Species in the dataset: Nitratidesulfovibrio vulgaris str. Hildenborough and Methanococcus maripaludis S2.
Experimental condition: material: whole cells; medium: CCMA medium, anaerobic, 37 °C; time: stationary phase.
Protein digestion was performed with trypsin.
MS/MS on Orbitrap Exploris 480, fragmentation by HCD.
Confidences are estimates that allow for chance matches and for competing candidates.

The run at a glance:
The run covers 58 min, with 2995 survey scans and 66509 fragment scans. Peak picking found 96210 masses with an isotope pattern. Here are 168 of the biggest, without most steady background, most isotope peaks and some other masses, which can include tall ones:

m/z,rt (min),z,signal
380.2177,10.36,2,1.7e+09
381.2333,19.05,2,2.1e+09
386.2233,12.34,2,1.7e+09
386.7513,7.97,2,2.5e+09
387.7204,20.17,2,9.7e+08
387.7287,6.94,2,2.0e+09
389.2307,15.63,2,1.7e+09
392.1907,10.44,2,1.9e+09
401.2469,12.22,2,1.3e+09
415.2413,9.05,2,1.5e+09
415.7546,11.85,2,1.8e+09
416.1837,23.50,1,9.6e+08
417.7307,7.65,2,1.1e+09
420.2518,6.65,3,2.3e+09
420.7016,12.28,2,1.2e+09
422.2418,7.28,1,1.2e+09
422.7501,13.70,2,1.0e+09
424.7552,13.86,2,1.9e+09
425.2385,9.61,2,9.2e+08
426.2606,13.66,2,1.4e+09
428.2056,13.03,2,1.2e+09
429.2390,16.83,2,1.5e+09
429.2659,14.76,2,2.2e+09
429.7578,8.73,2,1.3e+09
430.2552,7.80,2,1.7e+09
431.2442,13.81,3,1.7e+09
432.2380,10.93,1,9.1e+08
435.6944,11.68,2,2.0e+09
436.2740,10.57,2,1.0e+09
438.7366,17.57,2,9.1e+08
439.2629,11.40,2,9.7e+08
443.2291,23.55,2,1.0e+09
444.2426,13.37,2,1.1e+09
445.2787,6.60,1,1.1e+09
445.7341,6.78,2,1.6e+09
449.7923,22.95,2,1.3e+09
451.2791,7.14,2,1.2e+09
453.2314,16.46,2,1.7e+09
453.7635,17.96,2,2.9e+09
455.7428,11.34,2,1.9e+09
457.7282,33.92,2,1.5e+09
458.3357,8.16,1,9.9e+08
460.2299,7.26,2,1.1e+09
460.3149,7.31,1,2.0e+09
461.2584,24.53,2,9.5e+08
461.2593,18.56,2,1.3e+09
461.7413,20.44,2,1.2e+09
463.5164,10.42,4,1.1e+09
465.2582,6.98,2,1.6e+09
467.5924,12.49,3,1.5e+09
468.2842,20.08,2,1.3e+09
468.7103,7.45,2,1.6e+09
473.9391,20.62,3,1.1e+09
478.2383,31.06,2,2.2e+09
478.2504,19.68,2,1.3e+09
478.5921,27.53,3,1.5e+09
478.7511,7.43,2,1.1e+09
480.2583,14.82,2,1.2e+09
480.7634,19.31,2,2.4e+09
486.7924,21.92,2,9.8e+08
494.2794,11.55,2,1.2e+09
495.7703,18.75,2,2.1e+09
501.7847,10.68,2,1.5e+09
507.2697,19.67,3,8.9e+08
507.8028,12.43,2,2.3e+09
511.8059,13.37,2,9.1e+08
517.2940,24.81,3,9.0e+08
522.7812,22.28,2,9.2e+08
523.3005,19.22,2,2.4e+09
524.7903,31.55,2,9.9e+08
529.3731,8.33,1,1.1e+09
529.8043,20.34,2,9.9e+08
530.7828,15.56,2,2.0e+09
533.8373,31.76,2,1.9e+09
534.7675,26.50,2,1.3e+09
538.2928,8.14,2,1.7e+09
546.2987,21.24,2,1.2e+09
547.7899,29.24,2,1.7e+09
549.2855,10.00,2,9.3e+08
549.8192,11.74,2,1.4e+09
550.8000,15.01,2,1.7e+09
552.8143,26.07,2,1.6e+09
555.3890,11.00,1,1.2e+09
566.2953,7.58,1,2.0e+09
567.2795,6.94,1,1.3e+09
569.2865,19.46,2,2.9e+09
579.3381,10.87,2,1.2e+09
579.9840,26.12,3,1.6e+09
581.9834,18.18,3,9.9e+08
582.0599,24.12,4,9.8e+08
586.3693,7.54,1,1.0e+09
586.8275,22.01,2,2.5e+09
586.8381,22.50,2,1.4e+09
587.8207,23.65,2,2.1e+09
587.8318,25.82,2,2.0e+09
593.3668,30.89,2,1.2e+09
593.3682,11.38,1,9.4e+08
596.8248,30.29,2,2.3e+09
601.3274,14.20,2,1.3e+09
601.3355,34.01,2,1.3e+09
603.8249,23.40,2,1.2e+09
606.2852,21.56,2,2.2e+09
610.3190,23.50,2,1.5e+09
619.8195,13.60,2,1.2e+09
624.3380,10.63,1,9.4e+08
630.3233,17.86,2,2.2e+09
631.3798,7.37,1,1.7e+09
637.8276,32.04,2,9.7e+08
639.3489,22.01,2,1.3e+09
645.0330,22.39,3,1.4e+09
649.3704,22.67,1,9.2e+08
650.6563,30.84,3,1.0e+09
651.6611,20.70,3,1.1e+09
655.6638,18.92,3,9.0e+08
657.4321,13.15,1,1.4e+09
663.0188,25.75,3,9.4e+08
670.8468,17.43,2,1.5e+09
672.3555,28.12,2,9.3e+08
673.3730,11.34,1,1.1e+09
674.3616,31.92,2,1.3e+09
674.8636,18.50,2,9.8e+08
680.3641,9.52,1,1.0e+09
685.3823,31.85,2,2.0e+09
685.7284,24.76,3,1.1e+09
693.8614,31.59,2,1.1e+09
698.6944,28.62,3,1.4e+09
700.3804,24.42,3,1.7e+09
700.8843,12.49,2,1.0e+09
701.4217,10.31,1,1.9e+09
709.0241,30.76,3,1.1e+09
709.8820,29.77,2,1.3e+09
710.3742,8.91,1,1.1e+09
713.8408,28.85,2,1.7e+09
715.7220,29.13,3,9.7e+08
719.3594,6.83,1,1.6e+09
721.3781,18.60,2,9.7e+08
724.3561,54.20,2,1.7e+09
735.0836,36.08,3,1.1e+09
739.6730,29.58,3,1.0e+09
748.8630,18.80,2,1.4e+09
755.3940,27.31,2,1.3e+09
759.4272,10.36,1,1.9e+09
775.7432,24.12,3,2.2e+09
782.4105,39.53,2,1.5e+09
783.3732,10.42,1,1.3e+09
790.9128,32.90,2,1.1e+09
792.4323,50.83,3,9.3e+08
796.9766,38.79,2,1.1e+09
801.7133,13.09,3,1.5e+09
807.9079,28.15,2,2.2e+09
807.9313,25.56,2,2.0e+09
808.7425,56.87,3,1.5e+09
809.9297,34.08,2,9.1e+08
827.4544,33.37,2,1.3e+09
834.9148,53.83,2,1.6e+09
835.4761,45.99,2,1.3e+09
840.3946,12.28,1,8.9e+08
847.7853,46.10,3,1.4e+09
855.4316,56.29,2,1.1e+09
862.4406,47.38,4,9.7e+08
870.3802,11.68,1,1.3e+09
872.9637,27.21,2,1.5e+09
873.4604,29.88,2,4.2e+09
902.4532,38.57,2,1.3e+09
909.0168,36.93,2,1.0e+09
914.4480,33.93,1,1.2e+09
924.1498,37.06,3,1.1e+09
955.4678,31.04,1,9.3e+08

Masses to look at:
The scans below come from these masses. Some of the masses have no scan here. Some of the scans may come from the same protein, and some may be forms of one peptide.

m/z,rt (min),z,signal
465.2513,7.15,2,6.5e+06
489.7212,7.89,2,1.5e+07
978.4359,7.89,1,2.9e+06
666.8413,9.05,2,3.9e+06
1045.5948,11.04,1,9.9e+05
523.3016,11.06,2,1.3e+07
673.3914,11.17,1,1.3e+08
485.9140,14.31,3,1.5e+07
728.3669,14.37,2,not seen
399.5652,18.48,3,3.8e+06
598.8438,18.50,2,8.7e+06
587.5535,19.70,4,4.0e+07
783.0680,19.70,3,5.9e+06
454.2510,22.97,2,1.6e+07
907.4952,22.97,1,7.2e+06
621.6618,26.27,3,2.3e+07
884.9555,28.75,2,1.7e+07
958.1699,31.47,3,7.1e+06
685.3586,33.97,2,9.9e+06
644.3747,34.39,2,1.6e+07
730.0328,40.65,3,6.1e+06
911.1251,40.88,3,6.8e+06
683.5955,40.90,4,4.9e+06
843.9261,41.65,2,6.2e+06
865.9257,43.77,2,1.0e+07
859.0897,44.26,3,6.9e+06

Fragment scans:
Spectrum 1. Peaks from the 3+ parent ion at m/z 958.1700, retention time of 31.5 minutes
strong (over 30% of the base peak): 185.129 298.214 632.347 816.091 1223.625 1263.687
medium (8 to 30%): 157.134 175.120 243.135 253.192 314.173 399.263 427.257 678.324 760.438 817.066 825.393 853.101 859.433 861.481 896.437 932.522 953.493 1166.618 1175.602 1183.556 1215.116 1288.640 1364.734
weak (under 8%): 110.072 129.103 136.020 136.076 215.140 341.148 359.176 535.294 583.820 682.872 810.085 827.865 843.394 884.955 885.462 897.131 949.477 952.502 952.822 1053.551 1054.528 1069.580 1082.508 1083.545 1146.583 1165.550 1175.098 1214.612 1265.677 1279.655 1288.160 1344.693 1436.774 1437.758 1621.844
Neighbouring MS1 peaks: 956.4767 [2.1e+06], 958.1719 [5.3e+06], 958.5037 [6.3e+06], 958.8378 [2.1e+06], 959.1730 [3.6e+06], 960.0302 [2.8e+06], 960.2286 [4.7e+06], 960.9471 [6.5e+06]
Rank 1: LALEPGGETVHFAWTPPHATGATGSLVR
Certainty: high
Annotated peaks:
- 175.120: y1+
- 760.438: y8+
- 861.481: y9+
- 932.522: y10+
- 1069.580: y11+
- 535.294: y11++
- 583.820: y12++
- 1263.687: y13+
- 632.347: y13++
- 1364.734: y14+
- 682.872: y14++
- 1621.844: y16+
- 953.493: y18++
- 1053.551: y20++
- 1146.583: y22++
- 1175.098: y23++
- 1223.625: y24++
- 1344.693: y26++
- 185.129: b2+
- 298.214: b3+
- 427.257: b4+
- 1214.612: y24-H2O++
- 1215.116: y24-NH3++
- 157.134: a2+
- 399.263: a4+
- 215.140: internal-LE-CO
- 243.135: internal-LE
- 314.173: internal-ALE
- 341.148: internal-EPGG
- 359.176: internal-AWT
- 110.072: H immonium
- 1175.602: y23++ M+1

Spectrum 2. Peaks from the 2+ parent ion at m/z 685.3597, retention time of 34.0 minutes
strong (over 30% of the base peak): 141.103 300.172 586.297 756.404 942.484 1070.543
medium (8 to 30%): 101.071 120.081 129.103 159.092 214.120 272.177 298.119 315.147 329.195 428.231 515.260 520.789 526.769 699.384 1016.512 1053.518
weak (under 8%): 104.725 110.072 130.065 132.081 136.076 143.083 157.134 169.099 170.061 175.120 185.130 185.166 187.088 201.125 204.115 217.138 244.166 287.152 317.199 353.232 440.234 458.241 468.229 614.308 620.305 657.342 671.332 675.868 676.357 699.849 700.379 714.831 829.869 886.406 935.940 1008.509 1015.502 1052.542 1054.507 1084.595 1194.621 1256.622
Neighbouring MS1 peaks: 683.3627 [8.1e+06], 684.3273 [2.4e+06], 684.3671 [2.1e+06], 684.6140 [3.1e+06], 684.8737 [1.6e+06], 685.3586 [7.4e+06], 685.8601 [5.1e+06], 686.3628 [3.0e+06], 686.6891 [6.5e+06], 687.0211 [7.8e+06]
Rank 1: IWQWGLAGEGPR
Certainty: high
Annotated peaks:
- 175.120: y1+
- 272.177: y2+
- 329.195: y3+
- 458.241: y4+
- 515.260: y5+
- 586.297: y6+
- 699.384: y7+
- 756.404: y8+
- 942.484: y9+
- 1070.543: y10+
- 1256.622: y11+
- 300.172: b2+
- 428.231: b3+
- 614.308: b4+
- 671.332: b5+
- 1052.542: y10-H2O+
- 1053.518: y10-NH3+
- 526.769: y10-H2O++
- 620.305: y11-NH3++
- 676.357: parent-H2O++
- 157.134: internal-LA-CO
- 185.130: internal-LA
- 287.152: internal-WQ-CO
- 315.147: internal-WQ
- 101.071: Q immonium
- 159.092: W immonium

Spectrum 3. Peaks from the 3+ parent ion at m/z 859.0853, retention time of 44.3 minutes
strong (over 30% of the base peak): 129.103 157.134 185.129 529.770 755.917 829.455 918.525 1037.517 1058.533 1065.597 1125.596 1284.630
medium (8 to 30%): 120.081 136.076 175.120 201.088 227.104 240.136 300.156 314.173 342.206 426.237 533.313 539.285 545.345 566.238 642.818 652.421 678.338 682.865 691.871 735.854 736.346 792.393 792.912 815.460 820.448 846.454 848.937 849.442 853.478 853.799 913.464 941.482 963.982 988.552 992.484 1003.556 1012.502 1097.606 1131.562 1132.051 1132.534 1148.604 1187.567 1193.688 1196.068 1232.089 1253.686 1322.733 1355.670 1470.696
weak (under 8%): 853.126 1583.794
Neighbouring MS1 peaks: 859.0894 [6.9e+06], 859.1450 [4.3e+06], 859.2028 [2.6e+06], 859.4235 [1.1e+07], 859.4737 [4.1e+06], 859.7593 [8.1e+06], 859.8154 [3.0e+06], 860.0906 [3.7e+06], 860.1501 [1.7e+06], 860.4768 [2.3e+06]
Rank 1: LAEGMFTELLDAPEPDWDKIER
Certainty: high
Annotated peaks:
- 175.120: y1+
- 545.345: y4+
- 846.454: y6+
- 1058.533: y8+
- 529.770: y8++
- 1187.567: y9+
- 1284.630: y10+
- 642.818: y10++
- 1355.670: y11+
- 678.338: y11++
- 1470.696: y12+
- 735.854: y12++
- 1583.794: y13+
- 792.393: y13++
- 848.937: y14++
- 913.464: y15++
- 963.982: y16++
- 1037.517: y17++
- 1196.068: y20++
- 185.129: b2+
- 314.173: b3+
- 992.484: b9+
- 157.134: a2+
- 227.104: internal-PE
- 300.156: internal-LDA
- 342.206: internal-LLD
- 120.081: F immonium
- 849.442: y14++ M+1
Another precursor seems to contribute: AEENRVIEAIKEKFPLLYWAR [z=3] - b2+ 201.088, y7+ 918.525, y8+ 1065.597, b10+ 1125.596, y9+ 1193.688, b11+ 1253.686, y10+ 1322.733

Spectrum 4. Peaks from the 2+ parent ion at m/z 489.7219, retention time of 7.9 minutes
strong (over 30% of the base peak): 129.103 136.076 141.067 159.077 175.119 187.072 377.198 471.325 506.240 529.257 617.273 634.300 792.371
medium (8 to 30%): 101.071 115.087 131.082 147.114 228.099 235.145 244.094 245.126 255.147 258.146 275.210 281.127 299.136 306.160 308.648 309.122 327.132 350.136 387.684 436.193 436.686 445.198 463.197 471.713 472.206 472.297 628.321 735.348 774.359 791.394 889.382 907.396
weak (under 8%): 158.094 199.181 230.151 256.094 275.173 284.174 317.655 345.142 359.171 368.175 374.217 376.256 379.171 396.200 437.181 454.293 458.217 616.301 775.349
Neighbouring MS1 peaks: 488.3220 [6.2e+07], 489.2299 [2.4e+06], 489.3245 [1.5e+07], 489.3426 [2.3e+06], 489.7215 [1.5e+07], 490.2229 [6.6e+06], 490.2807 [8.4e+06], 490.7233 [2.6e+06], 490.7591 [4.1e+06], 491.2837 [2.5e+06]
Rank 1: ADGTQEAMR
Certainty: high
Annotated peaks:
- 175.119: y1+
- 306.160: y2+
- 377.198: y3+
- 506.240: y4+
- 634.300: y5+
- 317.655: y5++
- 735.348: y6+
- 368.175: y6++
- 792.371: y7+
- 907.396: y8+
- 187.072: b2+
- 244.094: b3+
- 345.142: b4+
- 158.094: y1-NH3+
- 617.273: y5-NH3+
- 308.648: y5-H2O++
- 359.171: y6-H2O++
- 774.359: y7-H2O+
- 775.349: y7-NH3+
- 387.684: y7-H2O++
- 889.382: y8-H2O+
- 445.198: y8-H2O++
- 327.132: b4-H2O+
- 159.077: a2+
- 101.071: Q immonium

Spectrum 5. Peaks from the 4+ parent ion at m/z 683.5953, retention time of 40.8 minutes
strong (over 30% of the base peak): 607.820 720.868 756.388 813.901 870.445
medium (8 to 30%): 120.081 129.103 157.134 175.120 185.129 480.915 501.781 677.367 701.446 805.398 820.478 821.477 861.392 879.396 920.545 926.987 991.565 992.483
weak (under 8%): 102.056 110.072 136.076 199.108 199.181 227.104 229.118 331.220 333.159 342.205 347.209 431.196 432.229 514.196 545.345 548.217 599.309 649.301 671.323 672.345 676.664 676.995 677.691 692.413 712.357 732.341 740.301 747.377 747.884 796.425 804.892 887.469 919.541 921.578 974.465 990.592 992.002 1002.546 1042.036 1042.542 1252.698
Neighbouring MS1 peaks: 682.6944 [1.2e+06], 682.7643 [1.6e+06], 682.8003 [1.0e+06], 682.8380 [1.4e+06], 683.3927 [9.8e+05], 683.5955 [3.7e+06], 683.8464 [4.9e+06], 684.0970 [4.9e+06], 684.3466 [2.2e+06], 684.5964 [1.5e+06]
Against scan 3, this peptide measures about 156.12 Da heavier. Recurring here: scan 3's b2+, b9+ and y1+. Shifted by that mass, divided by the ion's charge: scan 3's y4+ to 701.446 (y5+ here), y8++ to 607.820 (y9++ here), y10++ to 720.868 (y11++ here), y11++ to 756.388 (y12++ here), y12++ to 813.901 (y13++ here).
Rank 1: LAEGMFTELLDAPEPDWDKIERR
Certainty: high
Annotated peaks:
- 175.120: y1+
- 331.220: y2+
- 701.446: y5+
- 1002.546: y7+
- 501.781: y7++
- 607.820: y9++
- 672.345: y10++
- 720.868: y11++
- 480.915: y11+++
- 756.388: y12++
- 813.901: y13++
- 870.445: y14++
- 926.987: y15++
- 1042.036: y17++
- 185.129: b2+
- 649.301: b6+
- 879.396: b8+
- 992.483: b9+
- 599.309: y9-NH3++
- 712.357: y11-NH3++
- 747.377: y12-H2O++
- 804.892: y13-H2O++
- 732.341: b7-H2O+
- 861.392: b8-H2O+
- 974.465: b9-H2O+
- 157.134: a2+
- 199.108: internal-PE-CO
- 227.104: internal-PE
- 229.118: internal-LD
- 342.205: internal-LLD
- 514.196: internal-PDWD
- 102.056: E immonium
- 120.081: F immonium
- 747.884: y12-H2O++ M+1
- 1042.542: y17++ M+1

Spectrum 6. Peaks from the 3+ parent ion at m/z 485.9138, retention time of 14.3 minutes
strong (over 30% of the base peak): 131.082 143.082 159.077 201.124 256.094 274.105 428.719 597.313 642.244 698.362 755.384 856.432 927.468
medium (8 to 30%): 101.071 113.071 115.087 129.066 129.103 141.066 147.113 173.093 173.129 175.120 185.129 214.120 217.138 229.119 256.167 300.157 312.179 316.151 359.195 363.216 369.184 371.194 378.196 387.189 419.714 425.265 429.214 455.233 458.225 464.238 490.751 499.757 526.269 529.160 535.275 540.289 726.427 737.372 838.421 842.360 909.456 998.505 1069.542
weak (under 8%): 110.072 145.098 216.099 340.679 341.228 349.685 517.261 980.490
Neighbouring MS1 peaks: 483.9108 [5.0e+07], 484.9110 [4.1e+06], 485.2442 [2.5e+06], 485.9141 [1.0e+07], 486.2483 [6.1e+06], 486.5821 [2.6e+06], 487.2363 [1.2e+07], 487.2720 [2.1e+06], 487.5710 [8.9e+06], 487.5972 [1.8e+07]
Rank 1: ASDLAAATGTGDIHR
Certainty: high
Annotated peaks:
- 175.120: y1+
- 312.179: y2+
- 425.265: y3+
- 540.289: y4+
- 597.313: y5+
- 698.362: y6+
- 349.685: y6++
- 755.384: y7+
- 378.196: y7++
- 856.432: y8+
- 428.719: y8++
- 927.468: y9+
- 464.238: y9++
- 998.505: y10+
- 499.757: y10++
- 1069.542: y11+
- 535.275: y11++
- 159.077: b2+
- 274.105: b3+
- 387.189: b4+
- 458.225: b5+
- 340.679: y6-H2O++
- 737.372: y7-H2O+
- 838.421: y8-H2O+
- 419.714: y8-H2O++
- 909.456: y9-H2O+
- 455.233: y9-H2O++
- 980.490: y10-H2O+
- 490.751: y10-H2O++
- 526.269: y11-H2O++
- 141.066: b2-H2O+
- 256.094: b3-H2O+
- 131.082: a2+
- 359.195: a4+
- 115.087: internal-AA-CO
- 143.082: internal-AA
- 145.098: internal-AT-CO
- 173.093: internal-AT
- 185.129: internal-LA
- 201.124: internal-DL-CO
- 214.120: internal-AAA
- 216.099: internal-GTG
- 229.119: internal-DL
- 256.167: internal-LAA
- 300.157: internal-DLA
- 316.151: internal-SDL
- 371.194: internal-DLAA
- 110.072: H immonium

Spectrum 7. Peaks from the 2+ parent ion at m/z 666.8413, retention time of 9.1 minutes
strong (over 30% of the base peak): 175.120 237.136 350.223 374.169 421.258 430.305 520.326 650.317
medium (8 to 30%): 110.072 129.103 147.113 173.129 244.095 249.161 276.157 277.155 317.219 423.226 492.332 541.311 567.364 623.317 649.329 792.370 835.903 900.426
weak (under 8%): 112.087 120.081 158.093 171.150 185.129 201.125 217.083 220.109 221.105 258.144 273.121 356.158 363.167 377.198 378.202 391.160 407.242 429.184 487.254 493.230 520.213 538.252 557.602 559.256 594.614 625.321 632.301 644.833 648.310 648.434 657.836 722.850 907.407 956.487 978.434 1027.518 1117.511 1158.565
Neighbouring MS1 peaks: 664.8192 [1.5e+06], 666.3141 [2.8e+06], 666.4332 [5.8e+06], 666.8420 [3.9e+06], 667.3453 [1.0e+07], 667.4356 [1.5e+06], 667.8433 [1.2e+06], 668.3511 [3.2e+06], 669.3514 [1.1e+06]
Relative to scan 4, this peptide measures about 354.24 Da heavier. The peaks in common include that scan's y1+, y3+, y7+ and y8+. Shifted by that mass: scan 4's b2+ to 541.311 (b5+ here).
Rank 1: VVRADGTQEAMR
Certainty: high
Annotated peaks:
- 175.120: y1+
- 377.198: y3+
- 792.370: y7+
- 907.407: y8+
- 978.434: y9+
- 541.311: b5+
- 956.487: b9+
- 1027.518: b10+
- 1158.565: b11+
- 158.093: y1-NH3+
- 1117.511: y10-NH3+
- 559.256: y10-NH3++
- 171.150: a2+
- 657.836: parent-H2O++
- 244.095: internal-ADG
- 112.087: R-NH3 immonium

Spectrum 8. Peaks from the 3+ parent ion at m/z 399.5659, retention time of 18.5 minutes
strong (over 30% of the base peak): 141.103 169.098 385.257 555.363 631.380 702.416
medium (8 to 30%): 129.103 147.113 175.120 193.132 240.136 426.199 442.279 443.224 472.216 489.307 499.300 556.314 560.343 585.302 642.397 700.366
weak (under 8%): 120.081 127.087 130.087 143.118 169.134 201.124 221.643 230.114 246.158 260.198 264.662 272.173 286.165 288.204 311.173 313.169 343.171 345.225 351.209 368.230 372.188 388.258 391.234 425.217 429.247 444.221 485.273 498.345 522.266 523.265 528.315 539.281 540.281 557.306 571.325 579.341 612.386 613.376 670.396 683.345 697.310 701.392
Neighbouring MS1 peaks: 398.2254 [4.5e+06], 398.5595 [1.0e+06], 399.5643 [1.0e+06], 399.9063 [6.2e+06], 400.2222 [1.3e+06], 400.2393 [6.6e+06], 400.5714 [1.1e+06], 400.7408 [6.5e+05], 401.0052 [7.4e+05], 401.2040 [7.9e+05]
Rank 1: RADELLGPVAR
Certainty: high
Annotated peaks:
- 175.120: y1+
- 246.158: y2+
- 345.225: y3+
- 442.279: y4+
- 221.643: y4++
- 499.300: y5+
- 612.386: y6+
- 485.273: y9++
- 343.171: b3+
- 472.216: b4+
- 585.302: b5+
- 444.221: a4+
- 557.306: a5+

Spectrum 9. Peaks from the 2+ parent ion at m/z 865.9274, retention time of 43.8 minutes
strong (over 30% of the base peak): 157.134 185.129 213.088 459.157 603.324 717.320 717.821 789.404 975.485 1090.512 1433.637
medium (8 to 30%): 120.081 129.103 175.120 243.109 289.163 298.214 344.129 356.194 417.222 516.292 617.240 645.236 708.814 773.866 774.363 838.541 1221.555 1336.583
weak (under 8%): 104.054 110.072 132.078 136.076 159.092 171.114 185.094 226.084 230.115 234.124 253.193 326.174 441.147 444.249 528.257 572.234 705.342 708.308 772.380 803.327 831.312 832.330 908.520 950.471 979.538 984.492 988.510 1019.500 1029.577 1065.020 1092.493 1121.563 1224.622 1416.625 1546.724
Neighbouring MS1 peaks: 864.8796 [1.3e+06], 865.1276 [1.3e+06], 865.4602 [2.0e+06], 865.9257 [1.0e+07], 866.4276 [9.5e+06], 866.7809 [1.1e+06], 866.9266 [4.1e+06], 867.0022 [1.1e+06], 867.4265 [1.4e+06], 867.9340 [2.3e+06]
Rank 1: ALLPDMDWWSVQNR
Certainty: high
Annotated peaks:
- 175.120: y1+
- 289.163: y2+
- 417.222: y3+
- 516.292: y4+
- 603.324: y5+
- 789.404: y6+
- 975.485: y7+
- 1090.512: y8+
- 1221.555: y9+
- 1336.583: y10+
- 1433.637: y11+
- 717.320: y11++
- 1546.724: y12+
- 773.866: y12++
- 185.129: b2+
- 298.214: b3+
- 772.380: y6-NH3+
- 708.308: y11-H2O++
- 708.814: y11-NH3++
- 157.134: a2+
- 185.094: internal-PD-CO
- 213.088: internal-PD
- 243.109: internal-QN
- 326.174: internal-LPD
- 344.129: internal-PDM
- 459.157: internal-PDMD
- 645.236: internal-PDMDW
- 831.312: internal-PDMDWW
- 104.054: M immonium
- 159.092: W immonium
- 717.821: y11++ M+1
- 774.363: y12++ M+1

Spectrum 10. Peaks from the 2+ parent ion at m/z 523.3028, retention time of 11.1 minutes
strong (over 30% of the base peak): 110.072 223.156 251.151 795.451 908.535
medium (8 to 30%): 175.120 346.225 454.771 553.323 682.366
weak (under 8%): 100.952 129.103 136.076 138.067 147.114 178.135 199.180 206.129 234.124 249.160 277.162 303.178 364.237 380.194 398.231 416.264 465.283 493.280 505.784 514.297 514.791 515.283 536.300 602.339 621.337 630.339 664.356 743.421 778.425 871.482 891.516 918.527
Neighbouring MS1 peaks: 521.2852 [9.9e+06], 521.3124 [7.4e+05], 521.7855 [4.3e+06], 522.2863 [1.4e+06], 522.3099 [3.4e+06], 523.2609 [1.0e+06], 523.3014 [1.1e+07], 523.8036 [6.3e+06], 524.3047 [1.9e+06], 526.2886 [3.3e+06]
Rank 1: HLLEHLQR
Certainty: high
Annotated peaks:
- 175.120: y1+
- 303.178: y2+
- 416.264: y3+
- 553.323: y4+
- 277.162: y4++
- 682.366: y5+
- 795.451: y6+
- 398.231: y6++
- 908.535: y7+
- 454.771: y7++
- 251.151: b2+
- 364.237: b3+
- 493.280: b4+
- 630.339: b5+
- 743.421: b6+
- 871.482: b7+
- 536.300: y4-NH3+
- 664.356: y5-H2O+
- 778.425: y6-NH3+
- 891.516: y7-NH3+
- 346.225: b3-H2O+
- 223.156: a2+
- 465.283: a4+
- 602.339: a5+
- 514.297: parent-H2O++
- 514.791: parent-NH3++
- 380.194: internal-LEH
- 110.072: H immonium

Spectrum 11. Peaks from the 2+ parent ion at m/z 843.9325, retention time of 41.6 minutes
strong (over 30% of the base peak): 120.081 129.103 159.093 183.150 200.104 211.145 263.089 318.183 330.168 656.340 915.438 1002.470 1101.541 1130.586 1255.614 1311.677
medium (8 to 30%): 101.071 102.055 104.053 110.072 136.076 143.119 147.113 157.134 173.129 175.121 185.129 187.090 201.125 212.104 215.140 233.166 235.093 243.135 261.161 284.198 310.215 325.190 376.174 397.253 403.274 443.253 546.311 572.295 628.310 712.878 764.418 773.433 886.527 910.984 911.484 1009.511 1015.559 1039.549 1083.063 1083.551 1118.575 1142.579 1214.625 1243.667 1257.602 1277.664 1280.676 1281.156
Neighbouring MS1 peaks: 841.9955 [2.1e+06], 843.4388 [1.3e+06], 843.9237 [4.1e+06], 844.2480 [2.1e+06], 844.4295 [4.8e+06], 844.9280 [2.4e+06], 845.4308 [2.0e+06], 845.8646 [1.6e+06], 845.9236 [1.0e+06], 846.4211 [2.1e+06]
Rank 1: MMLPLVSPWEEAQR
Certainty: fairly high
Annotated peaks:
- 175.121: y1+
- 915.438: y7+
- 1002.470: y8+
- 1101.541: y9+
- 1214.625: y10+
- 1311.677: y11+
- 656.340: y11++
- 712.878: y12++
- 263.089: b2+
- 376.174: b3+
- 235.093: a2+
- 310.215: internal-PLV
- 101.071: Q immonium
- 102.055: E immonium
- 104.053: M immonium
- 159.093: W immonium

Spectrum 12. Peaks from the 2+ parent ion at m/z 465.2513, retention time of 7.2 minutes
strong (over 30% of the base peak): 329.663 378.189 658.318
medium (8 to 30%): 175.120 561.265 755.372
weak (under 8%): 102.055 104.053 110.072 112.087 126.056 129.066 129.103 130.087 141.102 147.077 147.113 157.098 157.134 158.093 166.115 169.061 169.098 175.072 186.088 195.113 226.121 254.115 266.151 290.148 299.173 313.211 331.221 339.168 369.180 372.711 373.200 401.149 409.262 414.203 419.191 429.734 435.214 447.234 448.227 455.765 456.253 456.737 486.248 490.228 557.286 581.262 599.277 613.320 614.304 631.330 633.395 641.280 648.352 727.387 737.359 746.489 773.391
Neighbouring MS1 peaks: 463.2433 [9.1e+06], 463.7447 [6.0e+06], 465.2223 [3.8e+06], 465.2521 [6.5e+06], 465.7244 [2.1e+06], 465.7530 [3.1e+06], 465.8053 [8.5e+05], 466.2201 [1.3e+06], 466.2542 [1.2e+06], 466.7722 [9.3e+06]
Rank 1: ANLGAGDRR
Certainty: high
Annotated peaks:
- 175.120: y1+
- 331.221: y2+
- 631.330: y6+
- 372.711: y7++
- 429.734: y8++
- 186.088: b2+
- 299.173: b3+
- 599.277: b7+
- 755.372: b8+
- 378.189: b8++
- 313.211: y2-H2O+
- 486.248: y4-NH3+
- 557.286: y5-NH3+
- 613.320: y6-H2O+
- 614.304: y6-NH3+
- 727.387: y7-NH3+
- 169.061: b2-NH3+
- 339.168: b4-NH3+
- 581.262: b7-H2O+
- 158.093: a2+
- 456.737: parent-NH3++
- 129.066: internal-GA
- 112.087: R-NH3 immonium
Another precursor seems to contribute: SSPPAAEDR [z=2] - b2+ 175.072, y2+ 290.148, b4+ 369.180, y3+ 419.191, y4+ 490.228, y5+ 561.265, y6+ 658.318

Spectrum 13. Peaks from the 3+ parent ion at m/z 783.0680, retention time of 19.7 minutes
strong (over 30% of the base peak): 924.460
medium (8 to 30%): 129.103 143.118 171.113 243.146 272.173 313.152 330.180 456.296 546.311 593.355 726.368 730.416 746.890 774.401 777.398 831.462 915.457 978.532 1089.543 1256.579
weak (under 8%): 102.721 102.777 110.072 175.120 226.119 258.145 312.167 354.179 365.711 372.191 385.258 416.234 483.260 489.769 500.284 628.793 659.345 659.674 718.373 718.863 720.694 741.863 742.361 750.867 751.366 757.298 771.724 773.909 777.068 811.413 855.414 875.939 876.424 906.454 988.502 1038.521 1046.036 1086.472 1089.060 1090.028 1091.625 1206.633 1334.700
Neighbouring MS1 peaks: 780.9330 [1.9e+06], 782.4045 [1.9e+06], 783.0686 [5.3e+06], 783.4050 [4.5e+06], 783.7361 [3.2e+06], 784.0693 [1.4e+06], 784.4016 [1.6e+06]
Rank 1: AVSNKPEEGTGADIFTHHALPR
Certainty: high
Annotated peaks:
- 175.120: y1+
- 272.173: y2+
- 385.258: y3+
- 456.296: y4+
- 593.355: y5+
- 730.416: y6+
- 365.711: y6++
- 831.462: y7+
- 416.234: y7++
- 978.532: y8+
- 489.769: y8++
- 1091.625: y9+
- 546.311: y9++
- 1206.633: y10+
- 1334.700: y12+
- 718.373: y13++
- 746.890: y14++
- 811.413: y15++
- 875.939: y16++
- 924.460: y17++
- 988.502: y18++
- 726.368: y20+++
- 171.113: b2+
- 258.145: b3+
- 372.191: b4+
- 500.284: b5+
- 1256.579: b13+
- 628.793: b13++
- 1038.521: b20++
- 659.345: y12-NH3++
- 915.457: y17-H2O++
- 354.179: b4-H2O+
- 483.260: b5-NH3+
- 143.118: a2+
- 777.068: parent-H2O+++
- 777.398: parent-NH3+++
- 243.146: internal-NK
- 312.167: internal-SNK-H2O
- 330.180: internal-SNK
- 110.072: H immonium

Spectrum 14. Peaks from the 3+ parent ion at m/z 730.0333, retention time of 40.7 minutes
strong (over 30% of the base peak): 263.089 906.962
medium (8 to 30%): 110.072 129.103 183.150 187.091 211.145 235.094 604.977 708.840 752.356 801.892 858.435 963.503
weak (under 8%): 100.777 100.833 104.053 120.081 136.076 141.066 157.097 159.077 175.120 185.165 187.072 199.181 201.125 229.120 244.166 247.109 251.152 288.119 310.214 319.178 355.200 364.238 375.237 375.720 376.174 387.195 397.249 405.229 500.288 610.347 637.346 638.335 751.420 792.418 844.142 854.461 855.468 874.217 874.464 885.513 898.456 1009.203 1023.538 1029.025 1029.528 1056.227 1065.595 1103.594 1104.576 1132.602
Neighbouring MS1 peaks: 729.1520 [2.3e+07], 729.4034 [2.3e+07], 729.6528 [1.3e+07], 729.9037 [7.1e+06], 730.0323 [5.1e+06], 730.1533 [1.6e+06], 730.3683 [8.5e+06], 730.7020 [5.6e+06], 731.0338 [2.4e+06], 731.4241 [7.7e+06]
Compared with scan 11, this peptide measures about 501.23 Da heavier. Recurring here: scan 11's b2+, b3+ and y1+. Shifted by that mass, divided by the ion's charge: that scan's y11++ to 906.962 (y15++ here), y12++ to 963.503 (y16++ here).
Rank 1: MMLPLVSPWEEAQRDMVR
Certainty: high
Annotated peaks:
- 175.120: y1+
- 405.229: y3+
- 708.840: y11++
- 752.356: y12++
- 801.892: y13++
- 858.435: y14++
- 906.962: y15++
- 604.977: y15+++
- 963.503: y16++
- 1029.025: y17++
- 263.089: b2+
- 376.174: b3+
- 235.094: a2+
- 183.150: internal-LP-CO
- 211.145: internal-LP
- 310.214: internal-PLV
- 397.249: internal-PLVS
- 104.053: M immonium
- 1029.528: y17++ M+1

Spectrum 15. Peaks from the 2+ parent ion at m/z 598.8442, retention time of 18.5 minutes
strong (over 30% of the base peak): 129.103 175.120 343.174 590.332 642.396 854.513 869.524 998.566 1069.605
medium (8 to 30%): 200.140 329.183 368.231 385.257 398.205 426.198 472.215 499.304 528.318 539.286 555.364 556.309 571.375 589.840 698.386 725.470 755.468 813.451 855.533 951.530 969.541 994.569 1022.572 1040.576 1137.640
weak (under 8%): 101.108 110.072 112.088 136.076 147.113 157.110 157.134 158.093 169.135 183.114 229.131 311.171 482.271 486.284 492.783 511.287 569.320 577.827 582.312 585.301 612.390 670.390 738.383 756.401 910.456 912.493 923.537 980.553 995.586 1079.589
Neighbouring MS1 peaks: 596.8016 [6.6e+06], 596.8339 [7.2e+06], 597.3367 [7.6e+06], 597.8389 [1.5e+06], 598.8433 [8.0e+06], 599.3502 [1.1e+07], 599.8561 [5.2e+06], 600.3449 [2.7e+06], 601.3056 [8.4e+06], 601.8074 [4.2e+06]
The same neutral mass as scan 8, at another charge and at about the same time. Shared peaks include that scan's b3+, b4+, b5+, y1+, y5+ and y6+.
Rank 1: RADELLGPVAR
Certainty: high
Annotated peaks:
- 175.120: y1+
- 499.304: y5+
- 612.390: y6+
- 725.470: y7+
- 854.513: y8+
- 969.541: y9+
- 1040.576: y10+
- 343.174: b3+
- 472.215: b4+
- 585.301: b5+
- 698.386: b6+
- 951.530: b9+
- 1022.572: b10+
- 157.110: y1-H2O+
- 158.093: y1-NH3+
- 229.131: y2-NH3+
- 482.271: y5-NH3+
- 738.383: b7-NH3+
- 670.390: a6+
- 923.537: a9+
- 994.569: a10+
- 589.840: parent-H2O++
- 590.332: parent-NH3++
- 112.088: R-NH3 immonium

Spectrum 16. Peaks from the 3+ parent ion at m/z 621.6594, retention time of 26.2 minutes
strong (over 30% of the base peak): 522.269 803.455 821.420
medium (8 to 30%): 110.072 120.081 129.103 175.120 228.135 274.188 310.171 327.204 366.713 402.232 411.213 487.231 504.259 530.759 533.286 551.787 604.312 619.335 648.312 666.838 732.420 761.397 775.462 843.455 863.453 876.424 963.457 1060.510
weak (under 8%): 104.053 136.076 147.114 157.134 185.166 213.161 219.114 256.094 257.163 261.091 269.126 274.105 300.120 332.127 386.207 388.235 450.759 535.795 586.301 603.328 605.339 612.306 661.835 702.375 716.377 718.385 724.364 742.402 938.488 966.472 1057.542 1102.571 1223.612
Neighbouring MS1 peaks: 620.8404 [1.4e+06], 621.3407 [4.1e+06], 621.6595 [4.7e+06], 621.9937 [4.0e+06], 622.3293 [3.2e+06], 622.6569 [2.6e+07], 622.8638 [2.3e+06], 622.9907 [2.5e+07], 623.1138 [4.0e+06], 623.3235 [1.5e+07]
Rank 1: HLRPDLAPSDIDTAWR
Certainty: high
Annotated peaks:
- 175.120: y1+
- 533.286: y4+
- 648.312: y5+
- 761.397: y6+
- 876.424: y7+
- 963.457: y8+
- 1060.510: y9+
- 530.759: y9++
- 863.453: y15++
- 619.335: b5+
- 310.171: b5++
- 732.420: b6+
- 366.713: b6++
- 803.455: b7+
- 402.232: b7++
- 450.759: b8++
- 1102.571: b10+
- 551.787: b10++
- 775.462: a7+
- 300.120: internal-PSD
- 110.072: H immonium

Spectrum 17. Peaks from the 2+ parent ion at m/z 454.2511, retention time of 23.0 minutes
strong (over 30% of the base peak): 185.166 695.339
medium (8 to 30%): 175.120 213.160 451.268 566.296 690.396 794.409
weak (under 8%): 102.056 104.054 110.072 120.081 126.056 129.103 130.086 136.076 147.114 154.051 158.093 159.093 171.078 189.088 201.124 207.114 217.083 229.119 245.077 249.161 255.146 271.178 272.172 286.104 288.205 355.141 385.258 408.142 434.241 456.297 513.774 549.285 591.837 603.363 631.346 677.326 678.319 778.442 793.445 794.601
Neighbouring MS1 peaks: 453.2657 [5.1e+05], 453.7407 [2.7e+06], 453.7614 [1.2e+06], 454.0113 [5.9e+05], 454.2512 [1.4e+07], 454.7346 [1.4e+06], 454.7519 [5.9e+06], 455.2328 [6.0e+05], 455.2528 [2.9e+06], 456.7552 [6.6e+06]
Rank 1: LVEDYLR
Certainty: high
Annotated peaks:
- 175.120: y1+
- 288.205: y2+
- 451.268: y3+
- 566.296: y4+
- 695.339: y5+
- 794.409: y6+
- 213.160: b2+
- 158.093: y1-NH3+
- 271.178: y2-NH3+
- 434.241: y3-NH3+
- 677.326: y5-H2O+
- 678.319: y5-NH3+
- 185.166: a2+
- 201.124: internal-VE-CO
- 229.119: internal-VE
- 245.077: internal-ED
- 408.142: internal-EDY
- 102.056: E immonium
- 136.076: Y immonium
Another precursor seems to contribute: SESFALPR [z=2] - b2+ 217.083, y2+ 272.172, y3+ 385.258, y4+ 456.297, y5+ 603.363, y6+ 690.396

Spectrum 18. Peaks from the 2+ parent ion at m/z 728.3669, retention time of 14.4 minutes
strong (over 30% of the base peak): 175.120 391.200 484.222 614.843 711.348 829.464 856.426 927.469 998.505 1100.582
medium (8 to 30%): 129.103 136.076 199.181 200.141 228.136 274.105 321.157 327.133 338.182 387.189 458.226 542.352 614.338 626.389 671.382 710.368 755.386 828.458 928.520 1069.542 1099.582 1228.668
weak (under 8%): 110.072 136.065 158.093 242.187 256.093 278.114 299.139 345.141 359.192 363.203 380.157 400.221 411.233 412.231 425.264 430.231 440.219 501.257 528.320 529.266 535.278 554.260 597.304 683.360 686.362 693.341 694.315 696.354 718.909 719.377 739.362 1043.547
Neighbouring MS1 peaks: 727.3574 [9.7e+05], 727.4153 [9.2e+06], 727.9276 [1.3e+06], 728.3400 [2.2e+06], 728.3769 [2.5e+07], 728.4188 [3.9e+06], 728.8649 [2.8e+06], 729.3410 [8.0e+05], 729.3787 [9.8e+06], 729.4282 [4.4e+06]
The same neutral mass as scan 6, at another charge and at about the same time. Recurring here: that scan's y1+, y3+, y7+, y8+, y9+, y10+, y11+ and y11++.
Rank 1: ASDLAAATGTGDIHR
Certainty: high
Annotated peaks:
- 175.120: y1+
- 425.264: y3+
- 755.386: y7+
- 856.426: y8+
- 927.469: y9+
- 998.505: y10+
- 1069.542: y11+
- 535.278: y11++
- 274.105: b3+
- 387.189: b4+
- 458.226: b5+
- 529.266: b6+
- 158.093: y1-NH3+
- 256.093: b3-H2O+
- 440.219: b5-H2O+
- 359.192: a4+
- 430.231: a5+
- 110.072: H immonium

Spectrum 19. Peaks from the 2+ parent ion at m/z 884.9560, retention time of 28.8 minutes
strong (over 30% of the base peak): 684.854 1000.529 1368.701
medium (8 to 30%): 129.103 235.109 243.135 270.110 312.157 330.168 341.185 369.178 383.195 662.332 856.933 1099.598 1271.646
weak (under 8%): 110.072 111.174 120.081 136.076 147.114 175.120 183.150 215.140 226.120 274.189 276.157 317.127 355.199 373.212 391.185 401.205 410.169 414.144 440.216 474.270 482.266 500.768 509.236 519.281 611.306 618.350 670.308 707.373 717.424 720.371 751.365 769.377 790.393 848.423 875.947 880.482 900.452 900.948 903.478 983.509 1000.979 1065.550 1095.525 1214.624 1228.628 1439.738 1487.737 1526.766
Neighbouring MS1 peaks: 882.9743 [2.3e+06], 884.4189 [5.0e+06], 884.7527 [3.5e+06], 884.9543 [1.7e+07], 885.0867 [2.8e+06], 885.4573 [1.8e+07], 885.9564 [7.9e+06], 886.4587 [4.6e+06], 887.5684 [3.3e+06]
Rank 1: LESAPGDVPLQGMAEVR
Certainty: high
Annotated peaks:
- 175.120: y1+
- 274.189: y2+
- 474.270: y4+
- 662.332: y6+
- 790.393: y7+
- 903.478: y8+
- 1000.529: y9+
- 500.768: y9++
- 1099.598: y10+
- 1214.624: y11+
- 1271.646: y12+
- 1368.701: y13+
- 684.854: y13++
- 1439.738: y14+
- 720.371: y14++
- 1526.766: y15+
- 243.135: b2+
- 330.168: b3+
- 401.205: b4+
- 670.308: b7+
- 769.377: b8+
- 983.509: y9-NH3+
- 312.157: b3-H2O+
- 383.195: b4-H2O+
- 751.365: b8-H2O+
- 848.423: b9-H2O+
- 215.140: a2+
- 373.212: a4+
- 875.947: parent-H2O++
- 226.120: internal-APG
- 270.110: internal-PGD
- 317.127: internal-QGM
- 369.178: internal-PGDV

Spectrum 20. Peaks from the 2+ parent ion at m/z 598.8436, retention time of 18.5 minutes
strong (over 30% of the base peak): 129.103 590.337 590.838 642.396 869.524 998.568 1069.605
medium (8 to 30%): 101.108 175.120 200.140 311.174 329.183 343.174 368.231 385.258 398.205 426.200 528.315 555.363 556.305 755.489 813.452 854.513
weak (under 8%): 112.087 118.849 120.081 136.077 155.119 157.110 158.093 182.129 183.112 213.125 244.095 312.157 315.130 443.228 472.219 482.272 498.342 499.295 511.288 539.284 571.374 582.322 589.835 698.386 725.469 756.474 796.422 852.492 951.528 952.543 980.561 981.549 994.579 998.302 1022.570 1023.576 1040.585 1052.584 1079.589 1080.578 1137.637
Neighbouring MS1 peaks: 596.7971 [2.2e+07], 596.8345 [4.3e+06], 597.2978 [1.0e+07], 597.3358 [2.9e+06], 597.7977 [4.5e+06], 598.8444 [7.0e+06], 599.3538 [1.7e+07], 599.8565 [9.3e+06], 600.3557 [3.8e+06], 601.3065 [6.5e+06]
The same precursor as scan 15 and at about the same time. Recurring here: that scan's b6+, b9+, b10+, y1+, y5+, y7+, y8+ and y10+.
Rank 1: RADELLGPVAR
Certainty: fairly high
Annotated peaks:
- 175.120: y1+
- 499.295: y5+
- 725.469: y7+
- 854.513: y8+
- 1040.585: y10+
- 343.174: b3+
- 472.219: b4+
- 698.386: b6+
- 951.528: b9+
- 1022.570: b10+
- 157.110: y1-H2O+
- 158.093: y1-NH3+
- 482.272: y5-NH3+
- 994.579: a10+
- 589.835: parent-H2O++
- 590.337: parent-NH3++
- 112.087: R-NH3 immonium
- 590.838: parent-NH3++ M+1

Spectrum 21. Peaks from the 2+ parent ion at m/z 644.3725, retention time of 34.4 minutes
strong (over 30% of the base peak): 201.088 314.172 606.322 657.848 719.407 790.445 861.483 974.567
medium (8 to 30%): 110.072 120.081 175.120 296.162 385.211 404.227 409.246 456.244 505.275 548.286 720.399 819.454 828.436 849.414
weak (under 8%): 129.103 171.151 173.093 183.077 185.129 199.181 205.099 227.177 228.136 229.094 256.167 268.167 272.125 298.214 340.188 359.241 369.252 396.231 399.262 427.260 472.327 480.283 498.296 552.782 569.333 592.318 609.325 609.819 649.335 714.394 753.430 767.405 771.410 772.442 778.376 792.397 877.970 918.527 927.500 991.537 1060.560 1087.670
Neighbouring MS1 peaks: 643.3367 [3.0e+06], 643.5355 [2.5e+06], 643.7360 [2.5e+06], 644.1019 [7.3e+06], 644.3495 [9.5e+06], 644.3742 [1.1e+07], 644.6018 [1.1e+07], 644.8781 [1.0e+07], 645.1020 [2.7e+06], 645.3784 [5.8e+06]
Rank 1: EALLAALTTGATR
Certainty: high
Annotated peaks:
- 175.120: y1+
- 404.227: y4+
- 505.275: y5+
- 606.322: y6+
- 719.407: y7+
- 790.445: y8+
- 861.483: y9+
- 974.567: y10+
- 201.088: b2+
- 314.172: b3+
- 427.260: b4+
- 498.296: b5+
- 569.333: b6+
- 772.442: y8-H2O+
- 183.077: b2-H2O+
- 296.162: b3-H2O+
- 409.246: b4-H2O+
- 480.283: b5-H2O+
- 173.093: a2+
- 399.262: a4+
- 185.129: internal-AL
- 199.181: internal-LL-CO
- 227.177: internal-LL
- 256.167: internal-LAA
- 298.214: internal-ALL
- 369.252: internal-ALLA

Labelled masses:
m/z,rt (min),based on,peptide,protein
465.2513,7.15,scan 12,ANLGAGDRR,Glycoside hydrolase family 57 N-terminal domain-containing protein (Q728Y0)
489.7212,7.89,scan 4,ADGTQEAMR,Glycoside hydrolase family 57 N-terminal domain-containing protein (Q728Y0)
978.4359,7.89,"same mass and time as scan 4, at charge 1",ADGTQEAMR,Glycoside hydrolase family 57 N-terminal domain-containing protein (Q728Y0)
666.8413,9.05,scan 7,VVRADGTQEAMR,Glycoside hydrolase family 57 N-terminal domain-containing protein (Q728Y0)
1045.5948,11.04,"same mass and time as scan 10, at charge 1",HLLEHLQR,Glycoside hydrolase family 57 N-terminal domain-containing protein (Q728Y0)
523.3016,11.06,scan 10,HLLEHLQR,Glycoside hydrolase family 57 N-terminal domain-containing protein (Q728Y0)
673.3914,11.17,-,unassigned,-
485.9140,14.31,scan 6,ASDLAAATGTGDIHR,Glycoside hydrolase family 57 N-terminal domain-containing protein (Q728Y0)
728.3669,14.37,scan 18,ASDLAAATGTGDIHR,Glycoside hydrolase family 57 N-terminal domain-containing protein (Q728Y0)
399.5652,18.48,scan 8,RADELLGPVAR,Glycoside hydrolase family 57 N-terminal domain-containing protein (Q728Y0)
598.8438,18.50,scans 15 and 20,RADELLGPVAR,Glycoside hydrolase family 57 N-terminal domain-containing protein (Q728Y0)
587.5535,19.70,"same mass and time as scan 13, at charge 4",AVSNKPEEGTGADIFTHHALPR,Glycoside hydrolase family 57 N-terminal domain-containing protein (Q728Y0)
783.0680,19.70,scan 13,AVSNKPEEGTGADIFTHHALPR,Glycoside hydrolase family 57 N-terminal domain-containing protein (Q728Y0)
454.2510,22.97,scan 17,LVEDYLR,Glycoside hydrolase family 57 N-terminal domain-containing protein (Q728Y0)
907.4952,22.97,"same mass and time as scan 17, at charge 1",LVEDYLR,Glycoside hydrolase family 57 N-terminal domain-containing protein (Q728Y0)
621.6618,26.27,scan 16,HLRPDLAPSDIDTAWR,Glycoside hydrolase family 57 N-terminal domain-containing protein (Q728Y0)
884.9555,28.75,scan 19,LESAPGDVPLQGMAEVR,Glycoside hydrolase family 57 N-terminal domain-containing protein (Q728Y0)
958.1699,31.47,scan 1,LALEPGGETVHFAWTPPHATGATGSLVR,Glycoside hydrolase family 57 N-terminal domain-containing protein (Q728Y0)
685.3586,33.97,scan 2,IWQWGLAGEGPR,Glycoside hydrolase family 57 N-terminal domain-containing protein (Q728Y0)
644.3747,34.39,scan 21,EALLAALTTGATR,Glycoside hydrolase family 57 N-terminal domain-containing protein (Q728Y0)
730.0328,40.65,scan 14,MMLPLVSPWEEAQRDMVR,Glycoside hydrolase family 57 N-terminal domain-containing protein (Q728Y0)
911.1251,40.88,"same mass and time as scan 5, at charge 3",LAEGMFTELLDAPEPDWDKIERR,Glycoside hydrolase family 57 N-terminal domain-containing protein (Q728Y0)
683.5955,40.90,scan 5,LAEGMFTELLDAPEPDWDKIERR,Glycoside hydrolase family 57 N-terminal domain-containing protein (Q728Y0)
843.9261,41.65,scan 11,MMLPLVSPWEEAQR,Glycoside hydrolase family 57 N-terminal domain-containing protein (Q728Y0)
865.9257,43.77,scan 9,ALLPDMDWWSVQNR,Glycoside hydrolase family 57 N-terminal domain-containing protein (Q728Y0)
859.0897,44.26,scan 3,LAEGMFTELLDAPEPDWDKIER,Glycoside hydrolase family 57 N-terminal domain-containing protein (Q728Y0)

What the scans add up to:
- Scans 1, 2, 3, 4, 5, 6, 7, 8, 9, 10, 11, 12, 13, 14, 15, 16, 17, 18, 19, 20 and 21: 18 peptides of Glycoside hydrolase family 57 N-terminal domain-containing protein (DVU_2472, Q728Y0, Nitratidesulfovibrio vulgaris). These scans cover residues 424-439, 476-520, 561-617, 627-668, 696-711, 716-738 and 744-769 of its 779 residues.